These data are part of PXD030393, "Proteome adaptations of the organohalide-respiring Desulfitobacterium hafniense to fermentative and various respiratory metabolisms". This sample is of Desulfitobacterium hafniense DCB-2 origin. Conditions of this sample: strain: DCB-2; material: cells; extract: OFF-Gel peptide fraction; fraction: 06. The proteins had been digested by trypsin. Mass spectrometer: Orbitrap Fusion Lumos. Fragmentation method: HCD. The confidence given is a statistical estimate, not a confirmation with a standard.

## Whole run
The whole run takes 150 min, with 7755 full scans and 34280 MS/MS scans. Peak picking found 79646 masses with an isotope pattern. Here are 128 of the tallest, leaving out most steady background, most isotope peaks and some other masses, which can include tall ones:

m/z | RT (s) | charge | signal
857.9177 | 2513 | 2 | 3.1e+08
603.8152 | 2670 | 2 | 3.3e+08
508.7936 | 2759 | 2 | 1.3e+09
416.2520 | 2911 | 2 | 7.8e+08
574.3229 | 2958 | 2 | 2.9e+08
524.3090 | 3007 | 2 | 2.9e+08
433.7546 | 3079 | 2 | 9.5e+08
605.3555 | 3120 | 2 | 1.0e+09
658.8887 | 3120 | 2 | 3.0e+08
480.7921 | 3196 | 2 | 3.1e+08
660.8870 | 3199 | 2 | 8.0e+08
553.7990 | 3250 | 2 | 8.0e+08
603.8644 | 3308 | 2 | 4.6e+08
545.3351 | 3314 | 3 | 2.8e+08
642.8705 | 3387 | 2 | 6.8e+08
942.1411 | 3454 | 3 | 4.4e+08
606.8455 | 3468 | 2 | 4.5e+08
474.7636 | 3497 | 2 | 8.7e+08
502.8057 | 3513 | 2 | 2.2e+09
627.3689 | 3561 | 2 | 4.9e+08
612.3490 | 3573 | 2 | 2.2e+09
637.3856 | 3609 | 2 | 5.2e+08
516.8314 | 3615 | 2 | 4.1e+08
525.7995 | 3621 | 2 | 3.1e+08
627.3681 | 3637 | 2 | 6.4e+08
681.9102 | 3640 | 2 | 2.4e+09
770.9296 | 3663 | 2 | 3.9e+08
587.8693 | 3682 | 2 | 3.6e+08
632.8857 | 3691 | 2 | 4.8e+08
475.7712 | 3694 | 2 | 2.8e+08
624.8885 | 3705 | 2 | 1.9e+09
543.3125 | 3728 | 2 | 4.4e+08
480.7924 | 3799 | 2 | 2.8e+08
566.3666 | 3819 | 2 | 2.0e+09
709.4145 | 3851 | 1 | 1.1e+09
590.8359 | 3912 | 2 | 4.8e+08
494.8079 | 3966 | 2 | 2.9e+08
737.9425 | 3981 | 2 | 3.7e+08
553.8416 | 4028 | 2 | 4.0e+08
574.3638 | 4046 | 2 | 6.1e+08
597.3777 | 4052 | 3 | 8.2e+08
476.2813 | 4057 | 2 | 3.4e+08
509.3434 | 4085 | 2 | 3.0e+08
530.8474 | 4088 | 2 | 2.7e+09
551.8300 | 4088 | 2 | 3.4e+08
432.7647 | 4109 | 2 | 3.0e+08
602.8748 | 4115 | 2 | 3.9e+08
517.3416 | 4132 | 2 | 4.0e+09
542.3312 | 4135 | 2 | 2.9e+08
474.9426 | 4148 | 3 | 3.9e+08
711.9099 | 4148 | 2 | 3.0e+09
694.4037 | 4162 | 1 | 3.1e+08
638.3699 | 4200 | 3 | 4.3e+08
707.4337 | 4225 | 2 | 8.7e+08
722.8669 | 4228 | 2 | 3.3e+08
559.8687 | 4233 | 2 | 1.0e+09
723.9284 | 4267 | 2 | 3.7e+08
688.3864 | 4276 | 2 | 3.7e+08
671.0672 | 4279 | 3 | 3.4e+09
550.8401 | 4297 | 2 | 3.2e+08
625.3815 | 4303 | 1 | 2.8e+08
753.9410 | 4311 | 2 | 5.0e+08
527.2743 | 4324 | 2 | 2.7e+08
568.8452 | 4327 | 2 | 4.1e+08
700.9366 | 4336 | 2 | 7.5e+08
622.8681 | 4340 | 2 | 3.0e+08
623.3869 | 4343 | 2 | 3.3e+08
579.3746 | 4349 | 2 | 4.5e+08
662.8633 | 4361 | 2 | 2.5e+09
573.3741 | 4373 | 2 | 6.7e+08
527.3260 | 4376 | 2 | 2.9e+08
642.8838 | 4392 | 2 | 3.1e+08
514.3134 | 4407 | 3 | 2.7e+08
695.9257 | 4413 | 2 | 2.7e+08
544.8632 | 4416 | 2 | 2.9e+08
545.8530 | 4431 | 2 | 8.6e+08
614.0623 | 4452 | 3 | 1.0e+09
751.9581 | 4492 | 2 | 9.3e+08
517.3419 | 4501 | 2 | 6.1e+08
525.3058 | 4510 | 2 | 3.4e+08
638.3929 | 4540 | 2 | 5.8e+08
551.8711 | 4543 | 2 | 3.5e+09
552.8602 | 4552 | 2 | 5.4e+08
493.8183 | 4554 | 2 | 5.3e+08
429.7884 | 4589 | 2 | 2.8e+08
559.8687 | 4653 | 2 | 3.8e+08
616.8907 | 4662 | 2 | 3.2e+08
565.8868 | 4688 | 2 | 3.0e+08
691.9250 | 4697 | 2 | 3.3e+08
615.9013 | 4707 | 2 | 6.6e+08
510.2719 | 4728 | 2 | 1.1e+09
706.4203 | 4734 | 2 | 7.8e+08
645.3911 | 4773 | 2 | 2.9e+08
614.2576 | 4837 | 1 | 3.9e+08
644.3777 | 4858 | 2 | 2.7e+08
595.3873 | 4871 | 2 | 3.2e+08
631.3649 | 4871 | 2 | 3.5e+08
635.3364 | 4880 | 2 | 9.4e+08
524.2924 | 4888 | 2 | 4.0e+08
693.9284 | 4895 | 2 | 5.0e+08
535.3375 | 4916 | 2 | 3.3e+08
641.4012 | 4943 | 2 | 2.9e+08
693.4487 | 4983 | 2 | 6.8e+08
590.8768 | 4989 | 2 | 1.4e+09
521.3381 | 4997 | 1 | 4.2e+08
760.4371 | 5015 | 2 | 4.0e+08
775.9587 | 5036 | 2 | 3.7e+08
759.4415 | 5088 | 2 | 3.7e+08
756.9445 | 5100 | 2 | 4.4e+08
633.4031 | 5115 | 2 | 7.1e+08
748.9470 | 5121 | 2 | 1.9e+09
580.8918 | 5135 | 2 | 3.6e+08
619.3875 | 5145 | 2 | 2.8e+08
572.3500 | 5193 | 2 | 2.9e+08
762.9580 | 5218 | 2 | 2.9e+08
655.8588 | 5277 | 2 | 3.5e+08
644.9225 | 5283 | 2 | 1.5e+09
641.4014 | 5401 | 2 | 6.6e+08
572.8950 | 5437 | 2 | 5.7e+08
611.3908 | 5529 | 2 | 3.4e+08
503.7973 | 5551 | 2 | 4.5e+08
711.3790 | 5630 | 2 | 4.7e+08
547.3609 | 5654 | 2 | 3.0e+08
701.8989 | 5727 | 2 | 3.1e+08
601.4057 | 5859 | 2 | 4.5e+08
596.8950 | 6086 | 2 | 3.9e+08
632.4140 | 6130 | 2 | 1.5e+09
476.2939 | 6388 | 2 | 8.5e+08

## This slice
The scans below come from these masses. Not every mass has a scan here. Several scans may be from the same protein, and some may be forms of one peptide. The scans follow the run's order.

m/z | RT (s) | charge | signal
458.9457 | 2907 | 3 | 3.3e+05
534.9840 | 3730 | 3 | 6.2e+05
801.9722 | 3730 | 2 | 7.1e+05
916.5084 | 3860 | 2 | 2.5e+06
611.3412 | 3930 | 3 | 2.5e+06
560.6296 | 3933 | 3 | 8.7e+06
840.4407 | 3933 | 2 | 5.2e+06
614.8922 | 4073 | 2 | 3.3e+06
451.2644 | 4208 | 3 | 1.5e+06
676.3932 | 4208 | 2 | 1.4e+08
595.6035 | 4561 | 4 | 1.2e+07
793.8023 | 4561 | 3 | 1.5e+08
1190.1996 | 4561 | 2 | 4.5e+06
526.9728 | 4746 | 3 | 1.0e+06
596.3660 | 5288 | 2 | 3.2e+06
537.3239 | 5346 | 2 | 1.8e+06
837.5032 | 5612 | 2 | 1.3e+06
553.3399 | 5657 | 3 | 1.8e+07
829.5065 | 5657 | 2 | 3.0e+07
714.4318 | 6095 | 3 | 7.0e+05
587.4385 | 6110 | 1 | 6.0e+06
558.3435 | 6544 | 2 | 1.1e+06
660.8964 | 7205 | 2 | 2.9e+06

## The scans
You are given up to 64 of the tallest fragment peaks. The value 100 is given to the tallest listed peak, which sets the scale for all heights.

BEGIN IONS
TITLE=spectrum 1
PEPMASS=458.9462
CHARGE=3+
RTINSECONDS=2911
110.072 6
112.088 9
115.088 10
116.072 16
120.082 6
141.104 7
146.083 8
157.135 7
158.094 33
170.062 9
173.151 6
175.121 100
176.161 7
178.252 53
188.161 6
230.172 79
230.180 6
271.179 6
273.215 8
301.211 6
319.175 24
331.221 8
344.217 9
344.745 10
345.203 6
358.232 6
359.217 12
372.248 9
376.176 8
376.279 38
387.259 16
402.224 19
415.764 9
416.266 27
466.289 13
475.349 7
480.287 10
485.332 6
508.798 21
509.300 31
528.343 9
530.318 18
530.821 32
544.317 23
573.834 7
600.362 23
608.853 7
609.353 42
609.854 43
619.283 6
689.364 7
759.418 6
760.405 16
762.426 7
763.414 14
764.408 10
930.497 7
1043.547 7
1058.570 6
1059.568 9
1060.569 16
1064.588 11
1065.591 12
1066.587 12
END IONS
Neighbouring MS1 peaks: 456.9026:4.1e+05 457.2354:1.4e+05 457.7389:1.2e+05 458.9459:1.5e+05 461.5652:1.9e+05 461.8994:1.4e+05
Best candidate: [+229.1629]-EK[+229.1629]NEGALR
Confidence: secure, 98%
Other candidates: none found
From: Chromosome segregation ATPase-like protein (Dhaf_2035, B8FRF7)
Peak labels: 112.09 [R-NH3 immonium], 158.09 [y1-NH3], 175.12 [y1], 230.17 [cleaved tag], 271.18 [y2-NH3], 331.22 [a1], 359.22 [b1], 415.76 [b3^2], 416.27 [y4], 480.29 [b4^2], 508.80 [b5^2], 544.32 [b6^2]

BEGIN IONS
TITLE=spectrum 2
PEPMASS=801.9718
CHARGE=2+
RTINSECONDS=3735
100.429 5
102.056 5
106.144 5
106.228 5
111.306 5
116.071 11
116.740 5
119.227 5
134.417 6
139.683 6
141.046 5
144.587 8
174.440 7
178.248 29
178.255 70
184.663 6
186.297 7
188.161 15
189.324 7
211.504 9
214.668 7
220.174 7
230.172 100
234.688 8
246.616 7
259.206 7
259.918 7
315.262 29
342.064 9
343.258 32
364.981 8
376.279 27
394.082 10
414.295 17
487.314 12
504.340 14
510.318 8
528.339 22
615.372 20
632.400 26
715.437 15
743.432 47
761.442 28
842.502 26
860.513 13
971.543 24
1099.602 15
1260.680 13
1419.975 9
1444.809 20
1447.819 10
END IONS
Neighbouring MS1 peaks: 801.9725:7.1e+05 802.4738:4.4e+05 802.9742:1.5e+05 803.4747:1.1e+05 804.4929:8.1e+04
Best candidate: [+229.1629]-LANSQVEQQK[+229.1629]
Confidence: secure, 99%
Other candidates: none found
From: Chromosome segregation ATPase-like protein (Dhaf_2035, B8FRF7)
Peak labels: 102.06 [E immonium], 230.17 [cleaved tag], 315.26 [a1], 343.26 [b1], 376.28 [y1], 414.30 [b2], 487.31 [y2-NH3], 504.34 [y2], 528.34 [b3], 615.37 [b4], 632.40 [y3], 715.44 [a5], 743.43 [b5], 761.44 [y4], 842.50 [b6], 860.51 [y5], 971.54 [b7], 1099.60 [b8], 1260.68 [y9]

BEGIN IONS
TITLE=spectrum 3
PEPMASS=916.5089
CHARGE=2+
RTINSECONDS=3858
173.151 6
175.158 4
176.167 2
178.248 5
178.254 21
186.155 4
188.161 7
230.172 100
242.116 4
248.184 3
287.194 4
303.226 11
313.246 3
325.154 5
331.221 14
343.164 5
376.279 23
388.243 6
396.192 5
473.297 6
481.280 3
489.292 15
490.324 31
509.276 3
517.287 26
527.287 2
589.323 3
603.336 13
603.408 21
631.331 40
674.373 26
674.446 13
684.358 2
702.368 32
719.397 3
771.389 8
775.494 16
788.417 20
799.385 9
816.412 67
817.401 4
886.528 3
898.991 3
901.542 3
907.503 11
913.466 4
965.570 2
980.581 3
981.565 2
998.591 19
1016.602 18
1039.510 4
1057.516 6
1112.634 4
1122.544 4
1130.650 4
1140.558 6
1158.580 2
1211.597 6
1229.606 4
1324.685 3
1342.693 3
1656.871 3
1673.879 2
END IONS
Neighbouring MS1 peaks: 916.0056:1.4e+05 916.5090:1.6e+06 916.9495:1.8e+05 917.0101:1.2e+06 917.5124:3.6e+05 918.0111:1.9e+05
Best candidate: [+229.1629]-TGENANP[+15.9949]QTALNK[+229.1629]
Confidence: favoured, 65%
Other candidates: none found
From: Putative K(+)-stimulated pyrophosphate-energized sodium pump (hppA, B8FXV7), if the peptide is right
Peak labels: 230.17 [cleaved tag], 242.12 [internal-P[+15.9949]Q], 303.23 [a1], 325.15 [internal-P[+15.9949]QT-H2O], 331.22 [b1], 343.16 [internal-P[+15.9949]QT], 376.28 [y1], 388.24 [b2], 473.30 [y2-NH3], 489.29 [a3], 490.32 [y2], 517.29 [b3], 527.29 [internal-P[+15.9949]QTAL], 603.34 [a4], 603.41 [y3], 631.33 [b4], 674.37 [a5], 674.45 [y4], 684.36 [b5-H2O], 702.37 [b5], 775.49 [y5], 788.42 [a6], 799.39 [b6-NH3], 816.41 [b6], 886.53 [y6-NH3], 907.50 [parent-H2O^2], 998.59 [y7-H2O], 1016.60 [y7], 1039.51 [b8-H2O], 1057.52 [b8], 1112.63 [y8-H2O], 1130.65 [y8], 1140.56 [b9-H2O], 1158.58 [b9], 1211.60 [b10-H2O], 1229.61 [b10], 1324.69 [b11-H2O], 1342.69 [b11]

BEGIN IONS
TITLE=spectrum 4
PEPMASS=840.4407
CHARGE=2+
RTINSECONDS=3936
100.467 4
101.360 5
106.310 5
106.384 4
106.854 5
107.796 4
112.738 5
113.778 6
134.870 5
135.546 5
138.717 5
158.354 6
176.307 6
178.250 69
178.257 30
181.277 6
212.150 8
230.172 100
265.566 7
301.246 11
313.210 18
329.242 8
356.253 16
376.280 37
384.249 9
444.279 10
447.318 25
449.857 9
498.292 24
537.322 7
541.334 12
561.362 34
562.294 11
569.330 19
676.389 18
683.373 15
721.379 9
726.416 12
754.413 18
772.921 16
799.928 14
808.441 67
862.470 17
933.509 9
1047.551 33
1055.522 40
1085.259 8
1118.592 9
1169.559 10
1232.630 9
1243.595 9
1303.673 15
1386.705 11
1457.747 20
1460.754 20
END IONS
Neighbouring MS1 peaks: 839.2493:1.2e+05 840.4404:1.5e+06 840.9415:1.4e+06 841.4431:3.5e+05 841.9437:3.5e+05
Best candidate: [+229.1629]-M[+15.9949]ANAGGAWDNAK[+229.1629]
Confidence: secure, 99%
Other candidates: none found
From: Putative K(+)-stimulated pyrophosphate-energized sodium pump (hppA, B8FXV7)
Peak labels: 230.17 [cleaved tag], 376.28 [y1], 384.25 [b2-CH4SO], 447.32 [y2], 498.29 [b3-CH4SO], 561.36 [y3], 562.29 [b3], 569.33 [b4-CH4SO], 676.39 [y4], 683.37 [b6-CH4SO], 754.41 [b7-CH4SO], 808.44 [parent-CH4SO^2], 862.47 [y5], 933.51 [y6], 1047.55 [y8], 1055.52 [b9-CH4SO], 1118.59 [y9], 1169.56 [b10-CH4SO], 1232.63 [y10], 1303.67 [y11]

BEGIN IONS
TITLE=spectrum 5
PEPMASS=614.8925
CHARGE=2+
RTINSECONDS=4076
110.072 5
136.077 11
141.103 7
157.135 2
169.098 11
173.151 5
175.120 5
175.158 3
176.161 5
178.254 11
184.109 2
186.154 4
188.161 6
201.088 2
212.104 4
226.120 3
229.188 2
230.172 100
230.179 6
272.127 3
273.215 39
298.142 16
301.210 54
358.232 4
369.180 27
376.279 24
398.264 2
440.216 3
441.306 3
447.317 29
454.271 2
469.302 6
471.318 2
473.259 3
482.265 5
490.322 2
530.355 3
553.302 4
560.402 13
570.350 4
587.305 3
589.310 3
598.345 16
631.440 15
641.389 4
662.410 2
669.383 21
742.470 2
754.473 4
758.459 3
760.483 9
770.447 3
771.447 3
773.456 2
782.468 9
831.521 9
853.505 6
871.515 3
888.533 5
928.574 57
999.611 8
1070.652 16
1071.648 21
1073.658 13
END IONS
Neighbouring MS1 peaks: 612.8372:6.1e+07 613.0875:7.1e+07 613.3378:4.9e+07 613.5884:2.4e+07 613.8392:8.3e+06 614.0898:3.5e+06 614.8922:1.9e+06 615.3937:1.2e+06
Best candidate: [+229.1629]-APAQ[+0.9840]AIAK[+229.1629]
Confidence: secure, 99%
Other candidates: none found
From: Putative K(+)-stimulated pyrophosphate-energized sodium pump (hppA, B8FXV7)
Peak labels: 141.10 [internal-PA-CO], 169.10 [internal-PA], 201.09 [internal-AQ[+0.9840]], 230.17 [cleaved tag], 272.13 [internal-AQ[+0.9840]A], 273.22 [a1], 298.14 [internal-PAQ[+0.9840]], 301.21 [b1], 369.18 [internal-PAQ[+0.9840]A], 376.28 [y1], 398.26 [b2], 441.31 [a3], 447.32 [y2], 469.30 [b3], 482.27 [internal-PAQ[+0.9840]AI], 553.30 [internal-PAQ[+0.9840]AIA], 560.40 [y3], 570.35 [a4], 598.35 [b4], 631.44 [y4], 641.39 [a5], 669.38 [b5], 754.47 [a6], 760.48 [y5], 782.47 [b6], 831.52 [y6], 853.51 [b7], 928.57 [y7]

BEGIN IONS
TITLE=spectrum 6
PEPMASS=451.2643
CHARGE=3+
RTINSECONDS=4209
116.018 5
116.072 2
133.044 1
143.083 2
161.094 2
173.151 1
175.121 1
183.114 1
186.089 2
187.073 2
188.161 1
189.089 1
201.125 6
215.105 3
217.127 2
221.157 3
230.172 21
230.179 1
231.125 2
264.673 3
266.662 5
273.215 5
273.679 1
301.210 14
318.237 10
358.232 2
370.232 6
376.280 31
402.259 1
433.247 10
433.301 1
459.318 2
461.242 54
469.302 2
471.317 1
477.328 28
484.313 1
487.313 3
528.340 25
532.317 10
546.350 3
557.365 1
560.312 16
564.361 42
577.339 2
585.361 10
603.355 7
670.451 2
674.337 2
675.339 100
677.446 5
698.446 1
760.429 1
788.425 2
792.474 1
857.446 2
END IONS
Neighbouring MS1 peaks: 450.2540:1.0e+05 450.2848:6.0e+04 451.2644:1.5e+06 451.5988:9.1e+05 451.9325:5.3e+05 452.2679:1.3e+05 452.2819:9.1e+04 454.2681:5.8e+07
Best candidate: [+229.1629]-AC[+57.0215]VDISTK[+229.1629]
Confidence: secure, 99%
Other candidates: none found
From: Putative K(+)-stimulated pyrophosphate-energized sodium pump (hppA, B8FXV7)
Peak labels: 133.04 [C(cam) immonium], 161.09 [internal-ST-CO], 183.11 [internal-IS-H2O], 189.09 [internal-ST], 201.13 [internal-IS], 215.11 [internal-VD], 230.17 [cleaved tag], 273.22 [a1], 273.68 [y3-H2O^2], 301.21 [b1], 376.28 [y1], 433.25 [a2], 459.32 [y2-H2O], 461.24 [b2], 477.33 [y2], 532.32 [a3], 546.35 [y3-H2O], 560.31 [b3], 564.36 [y3], 675.34 [b4], 677.45 [y4], 760.43 [a5], 788.43 [b5], 792.47 [y5], 857.45 [b6-H2O]

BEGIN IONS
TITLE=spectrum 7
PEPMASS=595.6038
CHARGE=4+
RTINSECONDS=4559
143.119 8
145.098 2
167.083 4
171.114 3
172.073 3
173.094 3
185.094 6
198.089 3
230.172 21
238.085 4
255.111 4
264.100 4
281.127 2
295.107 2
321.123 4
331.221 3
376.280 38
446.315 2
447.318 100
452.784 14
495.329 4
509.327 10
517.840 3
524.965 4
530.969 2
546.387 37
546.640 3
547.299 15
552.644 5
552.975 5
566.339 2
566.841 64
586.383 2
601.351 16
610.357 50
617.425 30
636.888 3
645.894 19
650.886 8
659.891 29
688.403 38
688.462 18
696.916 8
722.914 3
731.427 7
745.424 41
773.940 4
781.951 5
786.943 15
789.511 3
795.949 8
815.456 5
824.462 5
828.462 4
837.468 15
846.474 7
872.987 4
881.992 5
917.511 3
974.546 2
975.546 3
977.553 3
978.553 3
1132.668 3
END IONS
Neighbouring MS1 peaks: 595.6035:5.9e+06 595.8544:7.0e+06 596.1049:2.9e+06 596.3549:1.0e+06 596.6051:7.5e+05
Best candidate: [+229.1629]-TTDK[+229.1629]LDSVGNTTAAVAK[+229.1629]
Confidence: secure, 99%
Other candidates: none found
From: Putative K(+)-stimulated pyrophosphate-energized sodium pump (hppA, B8FXV7)
Peak labels: 143.12 [internal-AV-CO], 145.10 [internal-TA-CO], 171.11 [internal-AV], 172.07 [internal-GN], 173.09 [internal-TA], 230.17 [cleaved tag], 331.22 [b1], 376.28 [y1], 447.32 [y2], 452.78 [b4^2], 509.33 [b5^2], 546.39 [y3], 547.30 [b3], 566.84 [b6^2], 586.38 [internal-DK[+229.1629]L], 601.35 [b7-H2O^2], 610.36 [b7^2], 617.43 [y4], 650.89 [b8-H2O^2], 659.89 [b8^2], 688.40 [b9^2], 688.46 [y5], 745.42 [b10^2], 786.94 [b11-H2O^2], 789.51 [y6], 795.95 [b11^2], 837.47 [b12-H2O^2], 846.47 [b12^2], 872.99 [b13-H2O^2], 881.99 [b13^2], 917.51 [b14^2], 1132.67 [b6]

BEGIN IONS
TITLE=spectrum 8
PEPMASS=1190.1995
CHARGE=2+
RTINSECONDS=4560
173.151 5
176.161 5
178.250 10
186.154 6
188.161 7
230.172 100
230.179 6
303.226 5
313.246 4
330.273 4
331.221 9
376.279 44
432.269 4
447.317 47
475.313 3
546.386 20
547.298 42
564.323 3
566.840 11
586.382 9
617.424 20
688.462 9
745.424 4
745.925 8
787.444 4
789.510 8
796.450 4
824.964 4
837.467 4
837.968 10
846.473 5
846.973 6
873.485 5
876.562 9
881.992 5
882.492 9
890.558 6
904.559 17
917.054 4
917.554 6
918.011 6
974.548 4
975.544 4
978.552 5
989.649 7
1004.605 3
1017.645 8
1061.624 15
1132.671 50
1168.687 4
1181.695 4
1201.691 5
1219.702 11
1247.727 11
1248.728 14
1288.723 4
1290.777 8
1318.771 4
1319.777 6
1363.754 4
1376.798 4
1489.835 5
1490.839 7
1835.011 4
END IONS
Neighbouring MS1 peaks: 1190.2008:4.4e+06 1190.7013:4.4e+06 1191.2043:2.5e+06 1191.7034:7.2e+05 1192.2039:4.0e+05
Same neutral mass as scan 7, in a different charge state and at about the same time. Shared peaks include that scan's b12^2, b13^2, y1, y2, y3, y4, y5 and y6.
Best candidate: [+229.1629]-TTDK[+229.1629]LDSVGNTTAAVAK[+229.1629]
Confidence: secure, 99%
Other candidates: none found
From: Putative K(+)-stimulated pyrophosphate-energized sodium pump (hppA, B8FXV7)
Peak labels: 230.17 [cleaved tag], 303.23 [a1], 331.22 [b1], 376.28 [y1], 432.27 [b2], 447.32 [y2], 546.39 [y3], 547.30 [b3], 586.38 [internal-DK[+229.1629]L], 617.42 [y4], 688.46 [y5], 745.42 [b10^2], 789.51 [y6], 837.47 [b12-H2O^2], 846.47 [b12^2], 846.97 [b12^2 13C], 873.49 [b13-NH3^2], 876.56 [a4], 881.99 [b13^2], 882.49 [b13^2 13C], 890.56 [y7], 904.56 [b4], 917.05 [y14^2], 917.55 [y14^2 13C], 989.65 [a5], 1004.61 [y8], 1017.65 [b5], 1061.62 [y9], 1132.67 [b6], 1181.70 [parent-NH3^2], 1201.69 [b7-H2O], 1219.70 [b7], 1247.73 [y11], 1248.73 [y11 13C], 1290.78 [a8], 1318.77 [b8], 1319.78 [b8 13C], 1489.84 [b10], 1490.84 [b10 13C]

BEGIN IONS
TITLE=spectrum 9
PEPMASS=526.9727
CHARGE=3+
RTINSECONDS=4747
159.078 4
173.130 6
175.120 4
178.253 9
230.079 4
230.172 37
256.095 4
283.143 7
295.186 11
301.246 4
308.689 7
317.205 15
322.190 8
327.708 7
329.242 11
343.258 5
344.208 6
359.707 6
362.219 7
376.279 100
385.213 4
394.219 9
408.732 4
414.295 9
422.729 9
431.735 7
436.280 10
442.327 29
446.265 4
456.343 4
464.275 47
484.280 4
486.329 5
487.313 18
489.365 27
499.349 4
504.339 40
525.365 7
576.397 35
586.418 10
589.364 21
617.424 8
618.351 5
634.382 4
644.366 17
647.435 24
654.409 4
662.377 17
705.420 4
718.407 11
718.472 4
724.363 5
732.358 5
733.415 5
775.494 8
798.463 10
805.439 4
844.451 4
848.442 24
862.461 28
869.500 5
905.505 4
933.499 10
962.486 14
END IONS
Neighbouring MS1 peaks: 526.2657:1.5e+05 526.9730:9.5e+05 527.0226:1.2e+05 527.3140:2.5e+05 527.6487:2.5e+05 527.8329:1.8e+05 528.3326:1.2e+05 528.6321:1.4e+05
Best candidate: [+229.1629]-SFPTADNLQK[+229.1629]
Confidence: secure, 99%
Other candidates: none found
From: Helix-turn-helix domain protein (Dhaf_4801, B8FZ44)
Peak labels: 230.17 [cleaved tag], 317.21 [b1], 376.28 [y1], 436.28 [a2], 446.27 [b2-H2O], 464.28 [b2], 486.33 [y2-H2O], 487.31 [y2-NH3], 504.34 [y2], 617.42 [y3], 634.38 [a4], 644.37 [b4-H2O], 662.38 [b4], 705.42 [a5], 733.42 [b5], 848.44 [b6], 962.49 [b7]
Likely interfering peptide: [+229.1629]-VLM[+15.9949]ESGAASLK[+229.1629]/3 at m/z 527.31, with 442.33 [b2], 489.37 [y2], 576.40 [y3], 589.36 [b3], 647.44 [y4], 718.41 [b4], 718.47 [y5], 775.49 [y6], 805.44 [b5], 862.46 [b6], 933.50 [b7]

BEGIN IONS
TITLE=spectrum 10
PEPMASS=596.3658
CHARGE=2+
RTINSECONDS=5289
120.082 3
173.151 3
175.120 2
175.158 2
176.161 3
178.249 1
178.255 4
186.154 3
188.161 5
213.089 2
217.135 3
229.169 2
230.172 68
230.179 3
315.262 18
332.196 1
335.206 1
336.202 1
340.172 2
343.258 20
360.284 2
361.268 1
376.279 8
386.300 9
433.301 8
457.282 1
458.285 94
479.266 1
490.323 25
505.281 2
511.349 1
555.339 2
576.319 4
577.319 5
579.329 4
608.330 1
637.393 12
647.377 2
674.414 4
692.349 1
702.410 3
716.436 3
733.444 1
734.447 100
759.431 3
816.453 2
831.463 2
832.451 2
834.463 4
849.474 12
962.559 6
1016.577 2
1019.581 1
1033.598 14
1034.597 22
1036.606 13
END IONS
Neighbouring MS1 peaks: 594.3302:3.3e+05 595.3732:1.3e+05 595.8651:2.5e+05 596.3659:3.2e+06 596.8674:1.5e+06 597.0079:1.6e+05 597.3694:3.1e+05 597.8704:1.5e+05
Best candidate: [+229.1629]-LDPFGGK[+229.1629]
Confidence: secure, 99%
Other candidates: none found
From: Chromosome segregation ATPase-like protein (Dhaf_2035, B8FRF7)
Peak labels: 120.08 [F immonium], 213.09 [internal-DP], 230.17 [cleaved tag], 315.26 [a1], 343.26 [b1], 376.28 [y1], 433.30 [y2], 458.29 [b2], 490.32 [y3], 555.34 [b3], 637.39 [y4], 674.41 [a4], 702.41 [b4], 734.45 [y5], 759.43 [b5], 816.45 [b6], 831.46 [y6-H2O], 832.45 [y6-NH3], 849.47 [y6]

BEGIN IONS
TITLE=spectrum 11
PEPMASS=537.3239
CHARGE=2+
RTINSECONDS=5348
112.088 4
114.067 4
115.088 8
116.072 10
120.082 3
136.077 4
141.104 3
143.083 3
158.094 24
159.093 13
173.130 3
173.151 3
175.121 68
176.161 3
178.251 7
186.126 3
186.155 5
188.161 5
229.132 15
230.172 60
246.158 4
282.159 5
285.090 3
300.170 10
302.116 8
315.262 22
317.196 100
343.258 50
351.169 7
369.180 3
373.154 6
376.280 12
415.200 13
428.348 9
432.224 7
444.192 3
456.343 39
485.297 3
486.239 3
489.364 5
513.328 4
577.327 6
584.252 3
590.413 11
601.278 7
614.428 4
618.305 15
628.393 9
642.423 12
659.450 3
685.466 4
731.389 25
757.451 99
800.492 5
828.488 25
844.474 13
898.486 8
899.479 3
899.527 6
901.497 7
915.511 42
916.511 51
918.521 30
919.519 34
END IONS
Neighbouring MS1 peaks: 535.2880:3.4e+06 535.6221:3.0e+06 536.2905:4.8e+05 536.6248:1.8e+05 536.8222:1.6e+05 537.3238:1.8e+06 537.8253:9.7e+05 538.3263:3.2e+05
Best candidate: [+229.1629]-LIWDAAR
Confidence: secure, 99%
Other candidates: none found
From: Helix-turn-helix domain protein (Dhaf_4801, B8FZ44)
Peak labels: 112.09 [R-NH3 immonium], 115.09 [internal-AA-CO], 143.08 [internal-AA], 158.09 [y1-NH3], 159.09 [W immonium], 175.12 [y1], 229.13 [y2-NH3], 230.17 [cleaved tag], 246.16 [y2], 300.17 [y3-NH3], 302.12 [internal-WD], 315.26 [a1], 317.20 [y3], 343.26 [b1], 373.15 [internal-WDA], 415.20 [y4-NH3], 428.35 [a2], 432.22 [y4], 444.19 [internal-WDAA], 456.34 [b2], 486.24 [internal-IWDA], 601.28 [y5-NH3], 614.43 [a3], 618.31 [y5], 642.42 [b3], 731.39 [y6], 757.45 [b4], 800.49 [a5], 828.49 [b5], 899.53 [b6]

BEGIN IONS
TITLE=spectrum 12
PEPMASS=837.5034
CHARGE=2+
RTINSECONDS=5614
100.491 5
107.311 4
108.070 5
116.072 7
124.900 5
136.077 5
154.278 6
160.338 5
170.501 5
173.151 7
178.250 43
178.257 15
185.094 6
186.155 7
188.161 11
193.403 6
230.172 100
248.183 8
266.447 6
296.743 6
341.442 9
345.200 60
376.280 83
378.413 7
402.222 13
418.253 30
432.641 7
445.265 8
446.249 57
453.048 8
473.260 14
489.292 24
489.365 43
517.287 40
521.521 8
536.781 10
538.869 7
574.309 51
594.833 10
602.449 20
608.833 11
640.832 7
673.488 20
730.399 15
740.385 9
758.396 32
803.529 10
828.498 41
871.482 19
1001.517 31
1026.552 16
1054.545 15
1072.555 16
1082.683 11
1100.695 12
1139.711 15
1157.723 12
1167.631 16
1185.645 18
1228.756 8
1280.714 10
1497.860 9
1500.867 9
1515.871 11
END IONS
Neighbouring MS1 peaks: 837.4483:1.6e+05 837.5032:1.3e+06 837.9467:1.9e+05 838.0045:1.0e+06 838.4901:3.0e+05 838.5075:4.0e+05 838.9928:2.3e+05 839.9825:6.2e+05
Best candidate: not identified

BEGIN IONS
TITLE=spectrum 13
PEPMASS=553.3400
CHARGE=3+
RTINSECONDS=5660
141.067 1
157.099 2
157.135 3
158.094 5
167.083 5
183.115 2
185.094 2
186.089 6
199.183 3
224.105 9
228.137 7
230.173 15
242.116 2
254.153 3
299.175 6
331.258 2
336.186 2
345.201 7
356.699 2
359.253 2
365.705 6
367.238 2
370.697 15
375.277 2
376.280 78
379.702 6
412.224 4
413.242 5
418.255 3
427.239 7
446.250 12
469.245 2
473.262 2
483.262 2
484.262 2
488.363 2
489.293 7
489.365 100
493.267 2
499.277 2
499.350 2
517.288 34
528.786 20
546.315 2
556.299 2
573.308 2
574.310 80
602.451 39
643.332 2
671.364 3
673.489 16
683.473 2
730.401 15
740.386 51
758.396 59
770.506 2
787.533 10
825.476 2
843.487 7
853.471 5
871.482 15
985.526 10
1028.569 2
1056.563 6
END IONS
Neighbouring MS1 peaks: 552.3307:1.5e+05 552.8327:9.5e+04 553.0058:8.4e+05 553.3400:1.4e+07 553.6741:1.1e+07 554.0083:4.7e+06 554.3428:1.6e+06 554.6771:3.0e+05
Best candidate: [+229.1629]-DTAGPSLNALIK[+229.1629]
Confidence: secure, 99%
Other candidates: none found
From: Putative K(+)-stimulated pyrophosphate-energized sodium pump (hppA, B8FXV7)
Peak labels: 157.10 [internal-PS-CO], 158.09 [internal-NA-CO], 167.08 [internal-PS-H2O], 185.09 [internal-PS], 186.09 [internal-NA], 224.11 [internal-GPS-H2O], 228.14 [internal-LN], 230.17 [cleaved tag], 242.12 [internal-GPS], 299.18 [internal-LNA], 345.20 [b1], 359.25 [y1-NH3], 376.28 [y1], 412.22 [internal-PSLN], 418.26 [a2], 446.25 [b2], 483.26 [internal-PSLNA], 489.29 [a3], 489.37 [y2], 499.28 [b3-H2O], 517.29 [b3], 546.32 [a4], 556.30 [b4-H2O], 574.31 [b4], 602.45 [y3], 671.36 [b5], 673.49 [y4], 730.40 [a6], 740.39 [b6-H2O], 758.40 [b6], 770.51 [y5-NH3], 787.53 [y5], 843.49 [a7], 853.47 [b7-H2O], 871.48 [b7], 985.53 [b8], 1028.57 [a9], 1056.56 [b9]

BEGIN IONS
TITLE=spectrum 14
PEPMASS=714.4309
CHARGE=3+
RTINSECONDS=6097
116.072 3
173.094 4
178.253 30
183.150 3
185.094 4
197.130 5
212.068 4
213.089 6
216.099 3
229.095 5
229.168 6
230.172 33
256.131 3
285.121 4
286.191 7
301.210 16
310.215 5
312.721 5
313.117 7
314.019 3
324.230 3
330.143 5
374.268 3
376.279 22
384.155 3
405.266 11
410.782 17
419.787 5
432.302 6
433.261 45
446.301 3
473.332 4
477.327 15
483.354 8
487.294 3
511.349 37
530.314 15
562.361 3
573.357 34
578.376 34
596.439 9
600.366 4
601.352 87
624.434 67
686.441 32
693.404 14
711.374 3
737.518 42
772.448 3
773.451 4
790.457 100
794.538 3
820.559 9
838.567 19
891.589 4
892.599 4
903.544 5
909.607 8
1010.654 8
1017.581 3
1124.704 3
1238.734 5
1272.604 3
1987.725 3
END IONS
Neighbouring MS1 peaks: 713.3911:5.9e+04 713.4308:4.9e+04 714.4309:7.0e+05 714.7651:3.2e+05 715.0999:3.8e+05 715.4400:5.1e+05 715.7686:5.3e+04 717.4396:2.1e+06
Best candidate: [+229.1629]-APILLTATNNLPDTTK[+229.1629]
Confidence: secure, 99%
Other candidates: none found
From: Putative cell wall binding repeat 2-containing protein (Dhaf_4160, B8FTS6)
Peak labels: 173.09 [internal-TA], 185.09 [internal-PD-CO], 213.09 [internal-PD], 216.10 [internal-TN], 229.10 [internal-NN], 230.17 [cleaved tag], 301.21 [b1], 324.23 [internal-PIL], 330.14 [internal-TNN], 376.28 [y1], 477.33 [y2], 483.35 [a3], 511.35 [b3], 578.38 [y3], 596.44 [a4], 624.43 [b4], 693.40 [y4], 737.52 [b5], 772.45 [y5-H2O], 790.46 [y5], 820.56 [b6-H2O], 838.57 [b6], 891.59 [b7-H2O], 892.60 [b7-H2O 13C], 903.54 [y6], 909.61 [b7], 1010.65 [b8], 1017.58 [y7], 1124.70 [b9], 1238.73 [b10]

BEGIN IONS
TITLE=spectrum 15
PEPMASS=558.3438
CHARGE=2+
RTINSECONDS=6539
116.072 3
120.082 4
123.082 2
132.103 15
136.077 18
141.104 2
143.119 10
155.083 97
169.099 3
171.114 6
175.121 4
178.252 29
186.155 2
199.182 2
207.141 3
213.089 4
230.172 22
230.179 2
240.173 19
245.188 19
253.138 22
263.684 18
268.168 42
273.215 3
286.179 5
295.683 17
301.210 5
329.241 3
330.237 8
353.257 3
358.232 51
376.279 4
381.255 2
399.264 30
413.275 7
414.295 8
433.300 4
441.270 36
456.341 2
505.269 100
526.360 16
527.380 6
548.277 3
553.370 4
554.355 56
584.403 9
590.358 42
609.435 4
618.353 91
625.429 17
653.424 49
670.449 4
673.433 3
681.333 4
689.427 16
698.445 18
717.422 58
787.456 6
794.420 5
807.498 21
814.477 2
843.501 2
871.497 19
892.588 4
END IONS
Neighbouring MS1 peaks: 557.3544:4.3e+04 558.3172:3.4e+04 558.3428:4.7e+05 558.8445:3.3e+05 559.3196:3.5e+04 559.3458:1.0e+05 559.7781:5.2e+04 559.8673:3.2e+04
Best candidate: [+229.1629]-QM[+15.9949]IVPGLL
Confidence: secure, 99%
Other candidates: none found
From: Putative K(+)-stimulated pyrophosphate-energized sodium pump (hppA, B8FXV7)
Peak labels: 132.10 [y1], 230.17 [cleaved tag], 245.19 [y2], 268.17 [internal-PGL], 330.24 [a1], 358.23 [b1], 381.26 [y4-H2O], 399.26 [y4], 441.27 [b2-CH4SO], 505.27 [b2], 554.36 [b3-CH4SO], 590.36 [a3], 618.35 [b3], 653.42 [b4-CH4SO], 689.43 [a4], 717.42 [b4], 807.50 [b6-CH4SO], 814.48 [b5], 843.50 [a6], 871.50 [b6]

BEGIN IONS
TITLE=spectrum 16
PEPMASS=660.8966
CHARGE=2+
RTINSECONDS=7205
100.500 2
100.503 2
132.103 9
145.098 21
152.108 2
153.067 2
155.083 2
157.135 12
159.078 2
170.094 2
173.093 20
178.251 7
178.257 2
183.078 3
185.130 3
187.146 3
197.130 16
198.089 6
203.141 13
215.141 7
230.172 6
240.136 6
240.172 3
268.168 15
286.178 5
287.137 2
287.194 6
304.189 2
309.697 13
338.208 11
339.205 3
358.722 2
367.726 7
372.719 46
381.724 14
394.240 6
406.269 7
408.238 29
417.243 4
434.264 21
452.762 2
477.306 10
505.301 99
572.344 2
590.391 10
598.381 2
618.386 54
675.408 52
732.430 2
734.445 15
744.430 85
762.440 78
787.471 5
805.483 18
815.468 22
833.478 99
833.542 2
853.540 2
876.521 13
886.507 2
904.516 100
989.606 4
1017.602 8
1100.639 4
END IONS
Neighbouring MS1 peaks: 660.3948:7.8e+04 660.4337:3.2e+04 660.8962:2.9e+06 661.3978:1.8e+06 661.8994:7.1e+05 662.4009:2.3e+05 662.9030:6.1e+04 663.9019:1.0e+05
Best candidate: [+229.1629]-GFAIGSAALTAL
Confidence: secure, 99%
Other candidates: none found
From: Putative K(+)-stimulated pyrophosphate-energized sodium pump (hppA, B8FXV7)
Peak labels: 132.10 [y1], 145.10 [internal-TA-CO], 155.08 [internal-TA-H2O], 159.08 [internal-SA], 173.09 [internal-TA], 185.13 [y2-H2O], 187.15 [internal-LT-CO], 197.13 [internal-LT-H2O], 203.14 [y2], 215.14 [internal-LT], 230.17 [cleaved tag], 286.18 [y3-H2O], 287.14 [internal-GSAA], 287.19 [b1], 304.19 [y3], 406.27 [a2], 434.26 [b2], 477.31 [a3], 505.30 [b3], 590.39 [a4], 618.39 [b4], 675.41 [b5], 734.45 [a6], 744.43 [b6-H2O], 762.44 [b6], 805.48 [a7], 815.47 [b7-H2O], 833.48 [b7], 876.52 [a8], 886.51 [b8-H2O], 904.52 [b8], 989.61 [a9], 1017.60 [b9], 1100.64 [b10-H2O]

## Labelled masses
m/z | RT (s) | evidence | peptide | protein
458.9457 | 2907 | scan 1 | [+229.1629]-EK[+229.1629]NEGALR | Chromosome segregation ATPase-like protein (B8FRF7)
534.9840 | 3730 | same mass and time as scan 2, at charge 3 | [+229.1629]-LANSQVEQQK[+229.1629] | Chromosome segregation ATPase-like protein (B8FRF7)
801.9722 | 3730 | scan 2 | [+229.1629]-LANSQVEQQK[+229.1629] | Chromosome segregation ATPase-like protein (B8FRF7)
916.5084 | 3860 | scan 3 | [+229.1629]-TGENANP[+15.9949]QTALNK[+229.1629] (uncertain) | hppA, if the peptide is right
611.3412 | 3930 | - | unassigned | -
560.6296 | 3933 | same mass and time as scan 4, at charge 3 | [+229.1629]-M[+15.9949]ANAGGAWDNAK[+229.1629] | hppA
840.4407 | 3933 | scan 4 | [+229.1629]-M[+15.9949]ANAGGAWDNAK[+229.1629] | hppA
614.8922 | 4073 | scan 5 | [+229.1629]-APAQ[+0.9840]AIAK[+229.1629] | hppA
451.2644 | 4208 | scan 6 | [+229.1629]-AC[+57.0215]VDISTK[+229.1629] | hppA
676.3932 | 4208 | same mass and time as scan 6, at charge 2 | [+229.1629]-AC[+57.0215]VDISTK[+229.1629] | hppA
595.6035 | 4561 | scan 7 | [+229.1629]-TTDK[+229.1629]LDSVGNTTAAVAK[+229.1629] | hppA
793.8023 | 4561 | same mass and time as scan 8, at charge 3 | [+229.1629]-TTDK[+229.1629]LDSVGNTTAAVAK[+229.1629] | hppA
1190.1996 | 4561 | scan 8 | [+229.1629]-TTDK[+229.1629]LDSVGNTTAAVAK[+229.1629] | hppA
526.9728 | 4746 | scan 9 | [+229.1629]-SFPTADNLQK[+229.1629] | Helix-turn-helix domain protein (B8FZ44)
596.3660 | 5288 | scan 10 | [+229.1629]-LDPFGGK[+229.1629] | Chromosome segregation ATPase-like protein (B8FRF7)
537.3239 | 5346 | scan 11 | [+229.1629]-LIWDAAR | Helix-turn-helix domain protein (B8FZ44)
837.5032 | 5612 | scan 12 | unassigned | -
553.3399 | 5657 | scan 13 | [+229.1629]-DTAGPSLNALIK[+229.1629] | hppA
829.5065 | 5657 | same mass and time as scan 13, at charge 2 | [+229.1629]-DTAGPSLNALIK[+229.1629] | hppA
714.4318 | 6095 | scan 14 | [+229.1629]-APILLTATNNLPDTTK[+229.1629] | Putative cell wall binding repeat 2-containing protein (B8FTS6)
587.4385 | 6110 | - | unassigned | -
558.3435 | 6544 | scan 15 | [+229.1629]-QM[+15.9949]IVPGLL | hppA
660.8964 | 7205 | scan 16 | [+229.1629]-GFAIGSAALTAL | hppA

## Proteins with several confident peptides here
- Scans 1, 2 and 10: 3 peptides of Chromosome segregation ATPase-like protein (Dhaf_2035, B8FRF7). These scans cover residues 62-68, 802-811 and 939-946 of its 1370 residues.
- Scans 4, 5, 6, 7, 8, 13, 15 and 16: 7 peptides of Putative K(+)-stimulated pyrophosphate-energized sodium pump (hppA, B8FXV7). These scans cover residues 352-359, 446-474, 550-557, 562-569, 604-615 and 646-657 of its 671 residues. Scan 3 may belong here too.
- Scans 9 and 11: 2 peptides of Helix-turn-helix domain protein (Dhaf_4801, B8FZ44). These scans cover residues 36-45 and 90-96 of its 261 residues.